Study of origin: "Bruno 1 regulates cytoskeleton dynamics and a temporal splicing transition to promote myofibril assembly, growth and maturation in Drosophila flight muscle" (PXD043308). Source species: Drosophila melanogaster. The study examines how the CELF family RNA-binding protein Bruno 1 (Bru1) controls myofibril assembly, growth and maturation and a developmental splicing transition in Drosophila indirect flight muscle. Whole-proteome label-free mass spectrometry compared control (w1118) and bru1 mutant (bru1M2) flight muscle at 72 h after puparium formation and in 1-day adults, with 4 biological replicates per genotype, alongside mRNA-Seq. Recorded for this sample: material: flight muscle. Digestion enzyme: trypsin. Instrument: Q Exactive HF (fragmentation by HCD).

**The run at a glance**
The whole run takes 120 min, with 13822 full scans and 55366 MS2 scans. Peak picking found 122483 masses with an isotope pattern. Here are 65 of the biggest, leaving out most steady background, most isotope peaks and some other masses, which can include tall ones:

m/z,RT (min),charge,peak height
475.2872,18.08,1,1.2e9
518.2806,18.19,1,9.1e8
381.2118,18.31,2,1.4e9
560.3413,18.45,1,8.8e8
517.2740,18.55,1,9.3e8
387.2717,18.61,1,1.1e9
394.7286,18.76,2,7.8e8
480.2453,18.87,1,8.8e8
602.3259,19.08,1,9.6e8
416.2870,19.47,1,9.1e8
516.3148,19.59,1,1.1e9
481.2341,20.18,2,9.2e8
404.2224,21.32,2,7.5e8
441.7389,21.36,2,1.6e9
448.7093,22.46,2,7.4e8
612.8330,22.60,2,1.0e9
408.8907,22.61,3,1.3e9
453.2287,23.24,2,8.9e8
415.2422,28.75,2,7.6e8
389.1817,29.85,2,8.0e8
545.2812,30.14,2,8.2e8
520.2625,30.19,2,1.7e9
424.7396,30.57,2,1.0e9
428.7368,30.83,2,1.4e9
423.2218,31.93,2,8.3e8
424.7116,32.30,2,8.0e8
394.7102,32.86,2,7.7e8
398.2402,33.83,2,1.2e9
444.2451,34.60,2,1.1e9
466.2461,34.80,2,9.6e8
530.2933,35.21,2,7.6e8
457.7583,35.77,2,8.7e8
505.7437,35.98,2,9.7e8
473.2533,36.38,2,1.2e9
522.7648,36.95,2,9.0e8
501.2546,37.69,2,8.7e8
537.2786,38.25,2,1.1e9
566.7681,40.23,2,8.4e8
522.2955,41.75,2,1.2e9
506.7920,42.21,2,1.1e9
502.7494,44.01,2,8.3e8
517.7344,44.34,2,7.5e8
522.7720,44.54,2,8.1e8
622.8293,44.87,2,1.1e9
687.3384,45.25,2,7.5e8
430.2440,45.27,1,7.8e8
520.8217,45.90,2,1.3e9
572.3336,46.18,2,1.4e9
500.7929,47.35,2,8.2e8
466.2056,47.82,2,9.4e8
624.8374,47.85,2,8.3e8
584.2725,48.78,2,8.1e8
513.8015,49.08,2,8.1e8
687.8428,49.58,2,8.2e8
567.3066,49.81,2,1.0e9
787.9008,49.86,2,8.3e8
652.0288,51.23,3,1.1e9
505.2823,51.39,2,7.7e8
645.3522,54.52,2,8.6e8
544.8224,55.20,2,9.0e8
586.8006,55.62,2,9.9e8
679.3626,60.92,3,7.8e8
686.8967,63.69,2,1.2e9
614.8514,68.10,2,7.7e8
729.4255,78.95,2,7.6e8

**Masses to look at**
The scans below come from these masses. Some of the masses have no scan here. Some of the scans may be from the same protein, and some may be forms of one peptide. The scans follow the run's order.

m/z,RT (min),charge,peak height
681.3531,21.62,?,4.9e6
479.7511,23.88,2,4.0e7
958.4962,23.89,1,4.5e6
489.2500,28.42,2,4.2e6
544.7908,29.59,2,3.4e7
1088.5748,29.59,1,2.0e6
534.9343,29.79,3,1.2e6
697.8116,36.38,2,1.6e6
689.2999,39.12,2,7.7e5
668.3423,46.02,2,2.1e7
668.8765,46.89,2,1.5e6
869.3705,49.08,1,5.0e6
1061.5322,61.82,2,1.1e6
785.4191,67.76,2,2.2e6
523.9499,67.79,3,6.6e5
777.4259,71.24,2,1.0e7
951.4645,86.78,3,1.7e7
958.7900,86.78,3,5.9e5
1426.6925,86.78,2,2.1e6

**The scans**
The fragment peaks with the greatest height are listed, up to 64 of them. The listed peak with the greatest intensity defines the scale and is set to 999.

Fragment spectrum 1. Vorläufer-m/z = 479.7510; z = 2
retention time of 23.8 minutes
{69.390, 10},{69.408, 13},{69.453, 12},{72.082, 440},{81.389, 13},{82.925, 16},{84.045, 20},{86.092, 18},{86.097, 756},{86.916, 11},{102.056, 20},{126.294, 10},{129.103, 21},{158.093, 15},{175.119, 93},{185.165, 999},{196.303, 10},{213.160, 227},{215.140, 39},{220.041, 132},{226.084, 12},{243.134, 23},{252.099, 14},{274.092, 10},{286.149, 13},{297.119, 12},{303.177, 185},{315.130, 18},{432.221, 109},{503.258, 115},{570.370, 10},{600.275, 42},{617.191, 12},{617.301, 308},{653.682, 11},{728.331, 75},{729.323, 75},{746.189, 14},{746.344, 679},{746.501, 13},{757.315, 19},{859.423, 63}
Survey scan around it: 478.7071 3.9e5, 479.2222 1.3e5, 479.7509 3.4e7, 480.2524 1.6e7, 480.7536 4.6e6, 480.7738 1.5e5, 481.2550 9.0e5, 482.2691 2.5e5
Likeliest peptide: VIENAEGAR
Probability: 0.99
Source protein: Heat shock 70 kDa protein cognate 5 (Hsc70-5, P29845)
Peak annotations:
72.082 → imm V
84.045 → imm E-H2O
86.097 → imm L/I
102.056 → imm E
158.093 → y1-NH3+
175.119 → y1+
185.165 → a2+
213.160 → b2+
215.140 → int(IE-CO)
243.134 → int(IE)
286.149 → y3-NH3+
297.119 → int(ENA-H2O)
303.177 → y3+
315.130 → int(ENA)
432.221 → y4+
503.258 → y5+
600.275 → y6-NH3+
617.301 → y6+
728.331 → y7-H2O+
729.323 → y7-NH3+
746.344 → y7+
859.423 → y8+

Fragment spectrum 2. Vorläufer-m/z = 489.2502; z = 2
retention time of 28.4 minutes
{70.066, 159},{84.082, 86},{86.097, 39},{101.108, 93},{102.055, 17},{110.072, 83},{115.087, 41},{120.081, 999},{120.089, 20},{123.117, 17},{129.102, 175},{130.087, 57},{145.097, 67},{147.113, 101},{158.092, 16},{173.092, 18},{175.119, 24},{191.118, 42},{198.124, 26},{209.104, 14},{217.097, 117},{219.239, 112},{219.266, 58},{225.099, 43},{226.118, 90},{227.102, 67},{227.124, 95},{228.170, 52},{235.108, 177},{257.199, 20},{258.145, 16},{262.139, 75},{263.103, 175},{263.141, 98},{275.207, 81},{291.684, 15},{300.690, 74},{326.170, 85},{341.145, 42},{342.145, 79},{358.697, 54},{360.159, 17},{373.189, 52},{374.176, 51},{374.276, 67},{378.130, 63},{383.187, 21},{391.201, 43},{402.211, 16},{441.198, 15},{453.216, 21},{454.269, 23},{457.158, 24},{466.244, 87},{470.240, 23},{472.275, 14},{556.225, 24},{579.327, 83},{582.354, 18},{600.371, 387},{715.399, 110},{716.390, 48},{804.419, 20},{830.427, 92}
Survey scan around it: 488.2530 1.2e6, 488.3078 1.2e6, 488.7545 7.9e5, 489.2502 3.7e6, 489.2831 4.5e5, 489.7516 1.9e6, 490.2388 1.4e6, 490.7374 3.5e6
Likeliest peptide: FDDPEVKK
Probability: 0.99
Source protein: Heat shock 70 kDa protein cognate 5 (Hsc70-5, P29845)
Peak annotations:
70.066 → imm P
84.082 → imm K-NH3
101.108 → imm K
102.055 → imm E
120.081 → imm F
129.102 → y1-H2O+
130.087 → y1-NH3+
147.113 → y1+
227.102 → int(PE)
228.170 → int(VK)
235.108 → a2+
257.199 → y2-H2O+
263.103 → b2+
275.207 → y2+
291.684 → y5-H2O++
300.690 → y5++
326.170 → int(PEV)
374.276 → y3+
378.130 → b3+
441.198 → int(DPEV)
454.269 → int(PEVK)
457.158 → int(DDPE)
600.371 → y5+
715.399 → y6+
830.427 → y7+

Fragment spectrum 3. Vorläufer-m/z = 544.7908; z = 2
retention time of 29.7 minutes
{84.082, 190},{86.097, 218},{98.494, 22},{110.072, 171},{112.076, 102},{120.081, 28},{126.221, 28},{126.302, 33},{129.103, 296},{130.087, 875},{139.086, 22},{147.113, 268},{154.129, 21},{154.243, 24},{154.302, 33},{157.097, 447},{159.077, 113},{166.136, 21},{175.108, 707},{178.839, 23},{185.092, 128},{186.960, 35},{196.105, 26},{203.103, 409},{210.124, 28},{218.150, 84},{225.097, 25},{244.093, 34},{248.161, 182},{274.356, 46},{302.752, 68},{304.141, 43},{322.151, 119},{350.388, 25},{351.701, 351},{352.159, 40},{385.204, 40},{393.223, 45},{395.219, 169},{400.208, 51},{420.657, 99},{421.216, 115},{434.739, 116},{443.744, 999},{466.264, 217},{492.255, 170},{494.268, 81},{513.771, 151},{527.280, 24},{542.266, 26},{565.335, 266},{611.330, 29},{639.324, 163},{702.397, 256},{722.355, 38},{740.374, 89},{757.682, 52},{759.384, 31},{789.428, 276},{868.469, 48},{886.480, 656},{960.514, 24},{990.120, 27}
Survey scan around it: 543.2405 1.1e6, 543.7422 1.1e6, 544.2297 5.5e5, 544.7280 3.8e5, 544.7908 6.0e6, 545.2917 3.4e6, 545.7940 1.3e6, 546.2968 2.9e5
Likeliest peptide: TTPSHVAFTK
Probability: 0.99
Source protein: Heat shock 70 kDa protein cognate 5 (Hsc70-5, P29845)
Peak annotations:
84.082 → imm K-NH3
110.072 → imm H
120.081 → imm F
129.103 → y1-H2O+
130.087 → y1-NH3+
147.113 → y1+
175.108 → a2+
185.092 → b2-H2O+
203.103 → b2+
225.097 → int(SH)
248.161 → y2+
304.141 → int(PSH-H2O)
322.151 → int(PSH)
351.701 → y6++
395.219 → y7++
421.216 → b8++
434.739 → y8-H2O++
443.744 → y8++
466.264 → y4+
492.255 → int(PSHVA)
494.268 → y9++
565.335 → y5+
639.324 → int(PSHVAF)
702.397 → y6+
789.428 → y7+
868.469 → y8-H2O+
886.480 → y8+

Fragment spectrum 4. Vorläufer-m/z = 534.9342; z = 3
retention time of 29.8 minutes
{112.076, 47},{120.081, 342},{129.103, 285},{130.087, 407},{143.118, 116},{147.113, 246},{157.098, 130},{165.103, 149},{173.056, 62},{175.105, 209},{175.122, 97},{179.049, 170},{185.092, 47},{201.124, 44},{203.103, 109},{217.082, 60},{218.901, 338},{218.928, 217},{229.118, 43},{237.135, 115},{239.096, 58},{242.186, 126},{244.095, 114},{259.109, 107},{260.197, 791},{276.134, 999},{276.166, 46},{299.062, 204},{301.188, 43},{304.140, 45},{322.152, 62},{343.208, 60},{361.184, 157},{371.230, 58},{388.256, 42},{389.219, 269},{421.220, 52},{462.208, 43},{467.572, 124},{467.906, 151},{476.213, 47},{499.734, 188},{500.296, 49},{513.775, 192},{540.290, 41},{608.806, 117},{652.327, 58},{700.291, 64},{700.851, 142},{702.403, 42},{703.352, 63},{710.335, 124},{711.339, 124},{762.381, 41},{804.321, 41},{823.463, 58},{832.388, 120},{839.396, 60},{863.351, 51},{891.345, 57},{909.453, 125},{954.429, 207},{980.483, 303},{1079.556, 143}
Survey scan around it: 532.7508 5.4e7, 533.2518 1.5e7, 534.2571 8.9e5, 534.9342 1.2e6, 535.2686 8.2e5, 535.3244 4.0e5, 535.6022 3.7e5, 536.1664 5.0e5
Compared with scan 3, the neutral mass is about 514.21 Da heavier. Recurring here: that scan's b2+ and b8++. Moved by the same mass, divided by the ion's charge: that scan's y2+ to 762.381 (y6+ here), y4+ to 980.483 (y8+ here), y5+ to 1079.556 (y9+ here), y6++ to 608.806 (y10++ here), y7++ to 652.327 (y11++ here).
Likeliest peptide: TTPSHVAFTK[+57.0215]DGER
Probability: 0.75
Source protein: Heat shock 70 kDa protein cognate 5 (Hsc70-5, P29845), if the peptide is right
Peak annotations:
120.081 → imm F
175.105 → a2+
175.122 → y1+
185.092 → b2-H2O+
203.103 → b2+
322.152 → int(PSH)
361.184 → y3+
421.220 → b8++
467.572 → y12+++
467.906 → y12+++ isotope
476.213 → y4+
540.290 → y9++
608.806 → y10++
652.327 → y11++
700.851 → y12++
762.381 → y6+
909.453 → y7+
980.483 → y8+
1079.556 → y9+

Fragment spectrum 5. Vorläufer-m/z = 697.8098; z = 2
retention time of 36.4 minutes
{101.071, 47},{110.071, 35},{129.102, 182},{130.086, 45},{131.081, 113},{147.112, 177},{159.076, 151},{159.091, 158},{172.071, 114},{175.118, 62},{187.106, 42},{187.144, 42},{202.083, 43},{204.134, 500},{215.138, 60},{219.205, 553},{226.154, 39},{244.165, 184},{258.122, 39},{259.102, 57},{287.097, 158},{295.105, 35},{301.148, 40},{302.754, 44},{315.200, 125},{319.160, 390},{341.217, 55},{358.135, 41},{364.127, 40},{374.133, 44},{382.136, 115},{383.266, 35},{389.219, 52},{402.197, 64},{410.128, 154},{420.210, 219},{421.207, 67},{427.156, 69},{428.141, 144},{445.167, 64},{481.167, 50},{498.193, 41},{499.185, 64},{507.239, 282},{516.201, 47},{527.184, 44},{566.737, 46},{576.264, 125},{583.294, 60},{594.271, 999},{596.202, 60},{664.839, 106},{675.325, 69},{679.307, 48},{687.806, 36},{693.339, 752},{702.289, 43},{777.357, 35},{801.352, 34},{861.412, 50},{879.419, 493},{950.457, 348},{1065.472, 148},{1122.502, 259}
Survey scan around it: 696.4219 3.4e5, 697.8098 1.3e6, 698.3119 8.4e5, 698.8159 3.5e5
Likeliest peptide: ASNGDAWVSSTDGK
Probability: 0.99
Source protein: Heat shock 70 kDa protein cognate 5 (Hsc70-5, P29845)
Peak annotations:
129.102 → y1-H2O+
130.086 → y1-NH3+
131.081 → a2+
147.112 → y1+
159.076 → b2+
159.091 → imm W
172.071 → int(NG)
187.106 → y2-NH3+
202.083 → int(SN)
204.134 → y2+
258.122 → int(AW)
259.102 → int(SNG)
287.097 → int(NGD)
301.148 → y3-H2O+
319.160 → y3+
358.135 → int(NGDA)
402.197 → y4-H2O+
420.210 → y4+
427.156 → b5-H2O+
428.141 → b5-NH3+
445.167 → b5+
498.193 → b6-H2O+
507.239 → y5+
516.201 → b6+
576.264 → y6-H2O+
594.271 → y6+
675.325 → y7-H2O+
693.339 → y7+
702.289 → b7+
801.352 → b8+
861.412 → y8-H2O+
879.419 → y8+
950.457 → y9+
1065.472 → y10+
1122.502 → y11+

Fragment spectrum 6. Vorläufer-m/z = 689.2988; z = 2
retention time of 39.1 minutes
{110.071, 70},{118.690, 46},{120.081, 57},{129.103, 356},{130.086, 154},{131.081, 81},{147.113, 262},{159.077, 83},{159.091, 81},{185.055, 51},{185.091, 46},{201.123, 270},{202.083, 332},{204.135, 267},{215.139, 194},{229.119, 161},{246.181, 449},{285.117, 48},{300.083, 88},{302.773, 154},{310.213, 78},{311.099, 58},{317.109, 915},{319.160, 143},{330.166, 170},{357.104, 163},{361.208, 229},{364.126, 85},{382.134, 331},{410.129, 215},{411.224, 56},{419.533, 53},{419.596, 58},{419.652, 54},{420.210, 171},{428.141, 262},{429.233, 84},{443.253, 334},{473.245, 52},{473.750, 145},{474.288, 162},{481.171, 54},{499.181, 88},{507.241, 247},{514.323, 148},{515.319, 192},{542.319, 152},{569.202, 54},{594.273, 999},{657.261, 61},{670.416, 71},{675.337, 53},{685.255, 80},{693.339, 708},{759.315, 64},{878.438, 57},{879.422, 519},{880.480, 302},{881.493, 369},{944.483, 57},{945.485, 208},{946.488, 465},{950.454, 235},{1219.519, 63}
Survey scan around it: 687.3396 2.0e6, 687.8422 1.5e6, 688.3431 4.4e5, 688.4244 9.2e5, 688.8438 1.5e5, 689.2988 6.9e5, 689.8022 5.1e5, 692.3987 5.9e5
Compared with scan 5, this peptide measures about 17.02 Da lighter. The peaks in common include that scan's y2+, y3+, y4+, y5+, y6+, y7+, y8+ and y9+. Shifted by that mass: that scan's b5+ to 428.141, b6+ to 499.181, b7+ to 685.255.
Likeliest peptide: ASN[-17.0265]GDAWVSSTDGK
Probability: 0.70
Source protein: Heat shock 70 kDa protein cognate 5 (Hsc70-5, P29845), if the peptide is right
Peak annotations:
129.103 → y1-H2O+
130.086 → y1-NH3+
131.081 → a2+
147.113 → y1+
159.077 → b2+
159.091 → imm W
204.135 → y2+
319.160 → y3+
357.104 → int(SN[-17.0265]GD)
410.129 → b5-H2O+
420.210 → y4+
428.141 → b5+
481.171 → b6-H2O+
499.181 → b6+
507.241 → y5+
594.273 → y6+
657.261 → a7+
675.337 → y7-H2O+
685.255 → b7+
693.339 → y7+
879.422 → y8+
950.454 → y9+
1219.519 → y12+

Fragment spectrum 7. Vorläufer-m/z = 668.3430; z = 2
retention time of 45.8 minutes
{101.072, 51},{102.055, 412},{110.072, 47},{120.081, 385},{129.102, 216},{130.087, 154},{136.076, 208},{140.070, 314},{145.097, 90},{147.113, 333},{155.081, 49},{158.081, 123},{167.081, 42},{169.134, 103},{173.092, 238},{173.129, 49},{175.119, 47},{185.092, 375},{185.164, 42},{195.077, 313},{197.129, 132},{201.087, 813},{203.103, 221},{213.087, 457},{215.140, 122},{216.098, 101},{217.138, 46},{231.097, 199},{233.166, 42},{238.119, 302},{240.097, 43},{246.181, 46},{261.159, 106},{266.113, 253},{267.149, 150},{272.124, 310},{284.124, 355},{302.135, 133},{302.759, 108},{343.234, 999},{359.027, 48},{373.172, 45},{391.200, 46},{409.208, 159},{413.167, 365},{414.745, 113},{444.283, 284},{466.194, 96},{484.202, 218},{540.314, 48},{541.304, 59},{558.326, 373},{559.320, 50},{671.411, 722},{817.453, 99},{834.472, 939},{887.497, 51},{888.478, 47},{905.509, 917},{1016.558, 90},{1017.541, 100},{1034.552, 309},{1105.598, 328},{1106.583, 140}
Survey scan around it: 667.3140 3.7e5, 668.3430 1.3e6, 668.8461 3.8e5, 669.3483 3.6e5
Likeliest peptide: ETAEAYLNTPVK
Probability: 0.99
Source protein: Heat shock 70 kDa protein cognate 5 (Hsc70-5, P29845)
Peak annotations:
102.055 → a1+
129.102 → y1-H2O+
130.087 → y1-NH3+
136.076 → imm Y
145.097 → int(TA-CO)
147.113 → y1+
155.081 → int(TA-H2O)
169.134 → int(PV-CO)
173.092 → int(TA)
197.129 → int(PV)
201.087 → int(AE)
203.103 → a2+
213.087 → b2-H2O+
216.098 → int(NT)
231.097 → b2+
246.181 → y2+
272.124 → int(AEA)
284.124 → b3-H2O+
302.135 → b3+
343.234 → y3+
373.172 → int(TAEA)
391.200 → int(YLN)
413.167 → b4-H2O+
444.283 → y4+
484.202 → b5-H2O+
540.314 → y5-H2O+
541.304 → y5-NH3+
558.326 → y5+
671.411 → y6+
817.453 → y7-NH3+
834.472 → y7+
887.497 → y8-H2O+
888.478 → y8-NH3+
905.509 → y8+
1034.552 → y9+
1105.598 → y10+

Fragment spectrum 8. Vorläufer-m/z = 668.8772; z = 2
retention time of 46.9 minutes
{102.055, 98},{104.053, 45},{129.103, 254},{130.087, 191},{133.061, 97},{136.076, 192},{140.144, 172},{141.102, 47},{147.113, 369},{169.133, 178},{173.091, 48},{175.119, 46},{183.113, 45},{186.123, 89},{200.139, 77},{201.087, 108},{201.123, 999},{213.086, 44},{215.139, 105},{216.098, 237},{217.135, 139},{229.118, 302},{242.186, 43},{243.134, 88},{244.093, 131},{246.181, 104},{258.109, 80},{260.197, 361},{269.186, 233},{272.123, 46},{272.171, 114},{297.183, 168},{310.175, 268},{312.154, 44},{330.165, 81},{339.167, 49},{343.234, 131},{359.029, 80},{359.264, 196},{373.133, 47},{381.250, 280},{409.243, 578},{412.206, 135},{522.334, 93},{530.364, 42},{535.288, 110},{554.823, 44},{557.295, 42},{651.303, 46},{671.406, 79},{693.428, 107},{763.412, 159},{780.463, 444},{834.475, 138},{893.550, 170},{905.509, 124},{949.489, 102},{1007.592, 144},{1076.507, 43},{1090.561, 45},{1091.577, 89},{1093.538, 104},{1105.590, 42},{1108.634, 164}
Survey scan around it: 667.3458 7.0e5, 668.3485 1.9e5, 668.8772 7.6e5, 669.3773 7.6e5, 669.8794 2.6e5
Likeliest peptide: DITNLSYK[+57.0215]VVK
Probability: 0.75
Source protein: Heat shock 70 kDa protein cognate 5 (Hsc70-5, P29845), if the peptide is right
Peak annotations:
129.103 → y1-H2O+
130.087 → y1-NH3+
136.076 → imm Y
147.113 → y1+
201.123 → a2+
229.118 → b2+
246.181 → y2+
312.154 → b3-H2O+
330.165 → b3+
530.364 → y4+
535.288 → int(SYK[+57.0215]V)
554.823 → y9++
557.295 → b5+
693.428 → y5+
780.463 → y6+
893.550 → y7+
1007.592 → y8+
1091.577 → b9+
1108.634 → y9+

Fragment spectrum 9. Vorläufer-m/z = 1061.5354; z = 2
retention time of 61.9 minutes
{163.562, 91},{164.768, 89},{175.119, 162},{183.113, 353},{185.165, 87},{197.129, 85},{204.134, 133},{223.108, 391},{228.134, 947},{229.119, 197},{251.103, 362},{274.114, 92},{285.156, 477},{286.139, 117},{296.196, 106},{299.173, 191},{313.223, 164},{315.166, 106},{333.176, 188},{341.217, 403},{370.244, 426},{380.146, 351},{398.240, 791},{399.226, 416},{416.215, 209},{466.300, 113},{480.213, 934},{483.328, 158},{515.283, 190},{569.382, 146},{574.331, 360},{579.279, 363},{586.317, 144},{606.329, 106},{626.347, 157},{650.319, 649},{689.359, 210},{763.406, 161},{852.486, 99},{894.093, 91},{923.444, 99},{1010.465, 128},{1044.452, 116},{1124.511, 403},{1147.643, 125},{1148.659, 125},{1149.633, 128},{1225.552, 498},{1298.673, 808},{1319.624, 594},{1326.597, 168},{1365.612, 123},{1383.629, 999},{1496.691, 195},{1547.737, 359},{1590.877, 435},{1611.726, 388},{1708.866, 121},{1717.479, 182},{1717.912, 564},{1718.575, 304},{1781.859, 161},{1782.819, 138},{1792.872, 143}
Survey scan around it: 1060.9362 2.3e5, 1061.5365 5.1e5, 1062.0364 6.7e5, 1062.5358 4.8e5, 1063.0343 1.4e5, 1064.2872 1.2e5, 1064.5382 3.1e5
Likeliest peptide: GAVIGIDLGTTNSC[+57.0215]LAVM[+15.9949]EGK
Probability: 0.99
Source protein: Heat shock 70 kDa protein cognate 5 (Hsc70-5, P29845)
Peak annotations:
204.134 → y2+
228.134 → b3+
229.119 → int(ID)
286.139 → int(GID)
313.223 → a4+
315.166 → y3-H2O+
333.176 → y3+
341.217 → b4+
370.244 → a5+
398.240 → b5+
399.226 → int(IGID)
416.215 → y4-CH4SO+
480.213 → y4+
515.283 → y5-CH4SO+
579.279 → y5+
586.317 → y6-CH4SO+
626.347 → b7+
650.319 → y6+
763.406 → y7+
923.444 → y8+
1010.465 → y9+
1124.511 → y10+
1225.552 → y11+
1319.624 → y13-CH4SO+
1326.597 → y12+
1365.612 → y13-H2O+
1383.629 → y13+
1496.691 → y14+
1547.737 → y15-CH4SO+
1611.726 → y15+
1781.859 → y17+

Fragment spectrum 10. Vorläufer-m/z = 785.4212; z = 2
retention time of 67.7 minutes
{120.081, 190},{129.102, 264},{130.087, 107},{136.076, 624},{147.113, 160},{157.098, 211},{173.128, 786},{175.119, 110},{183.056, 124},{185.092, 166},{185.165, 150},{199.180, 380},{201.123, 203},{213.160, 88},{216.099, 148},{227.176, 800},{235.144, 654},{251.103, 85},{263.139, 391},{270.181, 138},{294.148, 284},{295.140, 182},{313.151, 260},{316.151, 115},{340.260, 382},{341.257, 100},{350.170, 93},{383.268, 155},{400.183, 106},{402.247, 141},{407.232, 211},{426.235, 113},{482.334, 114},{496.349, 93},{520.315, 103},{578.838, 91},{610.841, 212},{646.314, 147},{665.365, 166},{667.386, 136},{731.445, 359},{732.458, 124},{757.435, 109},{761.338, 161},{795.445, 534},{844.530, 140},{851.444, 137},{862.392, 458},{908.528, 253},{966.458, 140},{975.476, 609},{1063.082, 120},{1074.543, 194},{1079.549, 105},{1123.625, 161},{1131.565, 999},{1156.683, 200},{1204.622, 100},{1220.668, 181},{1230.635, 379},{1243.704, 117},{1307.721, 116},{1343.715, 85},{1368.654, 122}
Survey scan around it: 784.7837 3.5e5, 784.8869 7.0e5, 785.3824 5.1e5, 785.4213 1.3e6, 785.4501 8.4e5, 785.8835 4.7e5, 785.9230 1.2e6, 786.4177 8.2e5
Likeliest peptide: VYSPSQIGAFILM[+15.9949]K
Probability: 0.99
Source protein: Heat shock 70 kDa protein cognate 5 (Hsc70-5, P29845)
Peak annotations:
120.081 → imm F
129.102 → y1-H2O+
130.087 → y1-NH3+
136.076 → imm Y
147.113 → y1+
235.144 → a2+
263.139 → b2+
294.148 → y2+
295.140 → int(PSQ-H2O)
313.151 → int(PSQ)
350.170 → b3+
400.183 → int(SPSQ)
407.232 → y3+
426.235 → int(PSQI)
520.315 → y4+
578.838 → y11-CH4SO++
610.841 → y11++
667.386 → y5+
731.445 → y7-CH4SO+
795.445 → y7+
844.530 → y8-CH4SO+
908.528 → y8+
1123.625 → y10+
1220.668 → y11+
1243.704 → y12-CH4SO+
1307.721 → y12+
Apparently also in the isolation window: LLLVGVLTDEDVQR, charge 2, m/z 785.45; its peaks: y1+ 175.119, b2+ 227.176, b3+ 340.260, y3+ 402.247, b5+ 496.349, y5+ 646.314, y6+ 761.338, y7+ 862.392, y8+ 975.476, y9+ 1074.543, y10+ 1131.565, y11+ 1230.635, y12+ 1343.715

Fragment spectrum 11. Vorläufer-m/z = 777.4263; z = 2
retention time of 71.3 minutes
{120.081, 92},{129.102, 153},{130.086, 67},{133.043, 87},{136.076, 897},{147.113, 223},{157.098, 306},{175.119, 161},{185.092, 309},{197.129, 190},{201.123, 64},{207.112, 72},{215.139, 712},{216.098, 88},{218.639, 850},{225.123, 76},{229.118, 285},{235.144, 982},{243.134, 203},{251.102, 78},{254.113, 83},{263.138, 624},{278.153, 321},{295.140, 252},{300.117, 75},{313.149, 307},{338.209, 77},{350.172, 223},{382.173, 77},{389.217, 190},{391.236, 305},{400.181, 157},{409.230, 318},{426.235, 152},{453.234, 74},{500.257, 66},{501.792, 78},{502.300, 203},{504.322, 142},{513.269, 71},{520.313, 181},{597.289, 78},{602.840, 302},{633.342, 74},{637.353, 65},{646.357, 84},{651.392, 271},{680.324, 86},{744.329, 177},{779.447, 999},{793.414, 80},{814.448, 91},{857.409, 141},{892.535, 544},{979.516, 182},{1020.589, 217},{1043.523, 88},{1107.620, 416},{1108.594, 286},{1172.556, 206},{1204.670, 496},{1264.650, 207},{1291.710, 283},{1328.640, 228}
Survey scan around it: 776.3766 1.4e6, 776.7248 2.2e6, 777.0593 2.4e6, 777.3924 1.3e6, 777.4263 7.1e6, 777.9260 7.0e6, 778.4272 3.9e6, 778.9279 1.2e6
Compared with scan 10, this peptide measures about 15.99 Da lighter. Recurring here: scan 10's b2+, b3+ and y1+. Shifted by that mass: scan 10's y2+ to 278.153, y3+ to 391.236, y4+ to 504.322, y5+ to 651.392, y7+ to 779.447.
Likeliest peptide: VYSPSQIGAFILMK
Probability: 0.99
Source protein: Heat shock 70 kDa protein cognate 5 (Hsc70-5, P29845)
Peak annotations:
120.081 → imm F
129.102 → y1-H2O+
130.086 → y1-NH3+
136.076 → imm Y
147.113 → y1+
157.098 → int(SP-CO)
185.092 → int(SP)
216.098 → int(SQ)
235.144 → a2+
251.102 → int(YS)
263.138 → b2+
278.153 → y2+
295.140 → int(PSQ-H2O)
313.149 → int(PSQ)
350.172 → b3+
389.217 → int(IGAF)
391.236 → y3+
400.181 → int(SPSQ)
426.235 → int(PSQI)
504.322 → y4+
602.840 → y11++
637.353 → y12-H2O++
646.357 → y12++
651.392 → y5+
779.447 → y7+
892.535 → y8+
1020.589 → y9+
1107.620 → y10+
1204.670 → y11+
1291.710 → y12+
Apparently also in the isolation window: EIIDVSTELGVESVIM[+15.9949]GMPHR, charge 3, m/z 776.73; its peaks: y1+ 175.119, b2+ 243.134, y3+ 409.230, y5+ 597.289, y6+ 744.329, y7+ 857.409, y10+ 1172.556, y12+ 1328.640

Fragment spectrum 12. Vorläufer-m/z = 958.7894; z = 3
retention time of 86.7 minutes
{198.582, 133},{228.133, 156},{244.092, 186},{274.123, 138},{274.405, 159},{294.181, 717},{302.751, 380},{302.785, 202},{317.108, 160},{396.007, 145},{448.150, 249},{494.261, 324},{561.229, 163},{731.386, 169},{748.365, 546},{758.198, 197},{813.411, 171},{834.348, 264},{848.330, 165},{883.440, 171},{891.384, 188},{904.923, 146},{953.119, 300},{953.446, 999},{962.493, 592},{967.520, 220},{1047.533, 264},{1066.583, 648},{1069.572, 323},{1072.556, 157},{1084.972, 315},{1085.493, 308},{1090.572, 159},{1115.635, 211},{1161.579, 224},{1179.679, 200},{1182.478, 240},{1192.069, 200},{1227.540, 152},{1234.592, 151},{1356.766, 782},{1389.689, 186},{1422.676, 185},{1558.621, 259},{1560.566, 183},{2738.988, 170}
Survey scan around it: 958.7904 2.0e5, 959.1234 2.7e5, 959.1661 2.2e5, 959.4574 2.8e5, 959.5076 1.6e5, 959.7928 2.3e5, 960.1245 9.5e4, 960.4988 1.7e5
Likeliest peptide: STNGDTLLGGEDFDNHIVNFLVAEFK with a sodium ion in place of a proton (+21.982 Da) (unlocalised)
Probability: 0.40
Source protein: Heat shock 70 kDa protein cognate 5 (Hsc70-5, P29845), if the peptide is right
Peak annotations:
228.133 → int(LGG)
244.092 → int(GGE)
294.181 → y2+
494.261 → y4+
848.330 → b16++
953.119 → prec-NH3+++
953.446 → prec-NH3+++ isotope
967.520 → y8+
1066.583 → y9+
1084.972 → b20++
1179.679 → y10+
1182.478 → b12+
1558.621 → b15+

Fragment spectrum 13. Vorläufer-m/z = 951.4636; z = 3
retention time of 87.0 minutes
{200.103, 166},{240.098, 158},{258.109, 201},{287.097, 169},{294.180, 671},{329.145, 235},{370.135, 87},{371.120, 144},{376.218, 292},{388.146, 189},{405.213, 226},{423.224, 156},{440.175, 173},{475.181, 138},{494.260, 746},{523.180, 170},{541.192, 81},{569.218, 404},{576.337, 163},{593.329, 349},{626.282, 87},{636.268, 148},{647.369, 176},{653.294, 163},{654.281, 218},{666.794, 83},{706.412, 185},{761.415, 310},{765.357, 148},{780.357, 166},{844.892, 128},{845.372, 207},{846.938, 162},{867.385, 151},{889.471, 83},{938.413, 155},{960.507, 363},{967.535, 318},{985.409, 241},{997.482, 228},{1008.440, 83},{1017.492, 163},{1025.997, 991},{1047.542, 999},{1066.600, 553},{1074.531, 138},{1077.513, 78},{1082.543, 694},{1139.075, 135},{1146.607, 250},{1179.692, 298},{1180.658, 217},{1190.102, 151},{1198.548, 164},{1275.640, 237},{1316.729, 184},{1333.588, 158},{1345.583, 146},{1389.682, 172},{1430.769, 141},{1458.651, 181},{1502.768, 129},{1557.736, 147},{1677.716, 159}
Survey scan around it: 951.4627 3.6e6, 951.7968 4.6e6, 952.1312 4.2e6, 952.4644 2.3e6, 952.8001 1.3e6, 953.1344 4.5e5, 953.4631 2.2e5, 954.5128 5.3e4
Likeliest peptide: STNGDTLLGGEDFDNHIVNFLVAEFK
Probability: 0.99
Source protein: Heat shock 70 kDa protein cognate 5 (Hsc70-5, P29845)
Peak annotations:
287.097 → int(NGD)
294.180 → y2+
388.146 → int(TNGD)
405.213 → y3-H2O+
423.224 → y3+
475.181 → b5+
494.260 → y4+
593.329 → y5+
706.412 → y6+
846.938 → y14++
967.535 → y8+
997.482 → y17++
1017.492 → y18-NH3++
1025.997 → y18++
1066.600 → y9+
1082.543 → y19++
1139.075 → y20++
1179.692 → y10+
1275.640 → y23++
1316.729 → y11+
1430.769 → y12+
Apparently also in the isolation window: QAEQELADAHEQLNEVSAQNASISAAK, charge 3, m/z 951.46; its peaks: b2+ 200.103, b3+ 329.145, y4+ 376.218, y6+ 576.337, y7+ 647.369, y8+ 761.415, y9+ 889.471, y10+ 960.507, y11+ 1047.542, y12+ 1146.607

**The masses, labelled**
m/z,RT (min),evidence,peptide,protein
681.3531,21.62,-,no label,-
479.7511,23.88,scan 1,VIENAEGAR,Hsc70-5
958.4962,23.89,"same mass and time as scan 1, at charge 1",VIENAEGAR,Hsc70-5
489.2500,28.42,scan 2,FDDPEVKK,Hsc70-5
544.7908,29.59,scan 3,TTPSHVAFTK,Hsc70-5
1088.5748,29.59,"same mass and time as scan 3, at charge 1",TTPSHVAFTK,Hsc70-5
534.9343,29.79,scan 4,TTPSHVAFTK[+57.0215]DGER (uncertain),"Hsc70-5, if the peptide is right"
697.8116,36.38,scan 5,ASNGDAWVSSTDGK,Hsc70-5
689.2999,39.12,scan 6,ASN[-17.0265]GDAWVSSTDGK (uncertain),"Hsc70-5, if the peptide is right"
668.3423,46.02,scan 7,ETAEAYLNTPVK,Hsc70-5
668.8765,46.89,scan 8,DITNLSYK[+57.0215]VVK (uncertain),"Hsc70-5, if the peptide is right"
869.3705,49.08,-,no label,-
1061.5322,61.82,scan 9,GAVIGIDLGTTNSC[+57.0215]LAVM[+15.9949]EGK,Hsc70-5
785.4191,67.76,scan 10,VYSPSQIGAFILM[+15.9949]K,Hsc70-5
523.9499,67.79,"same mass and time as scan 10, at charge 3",VYSPSQIGAFILM[+15.9949]K,Hsc70-5
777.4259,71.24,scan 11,VYSPSQIGAFILMK,Hsc70-5
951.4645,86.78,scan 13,STNGDTLLGGEDFDNHIVNFLVAEFK,Hsc70-5
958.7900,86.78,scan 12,"STNGDTLLGGEDFDNHIVNFLVAEFK and a sodium ion in place of a proton (+21.982 Da), position not fixed by the fragments (only a guess)","Hsc70-5, if the peptide is right"
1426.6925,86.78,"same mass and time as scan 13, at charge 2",STNGDTLLGGEDFDNHIVNFLVAEFK,Hsc70-5

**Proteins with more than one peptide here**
- Scans 1, 2, 3, 5, 7, 9, 10, 11 and 13: 8 peptides of Heat shock 70 kDa protein cognate 5 (Hsc70-5, P29845). These scans cover residues 52-72, 76-94, 127-134, 146-173, 176-187 and 266-291 of its 686 residues. Scans 4, 6, 8 and 12 may belong here too.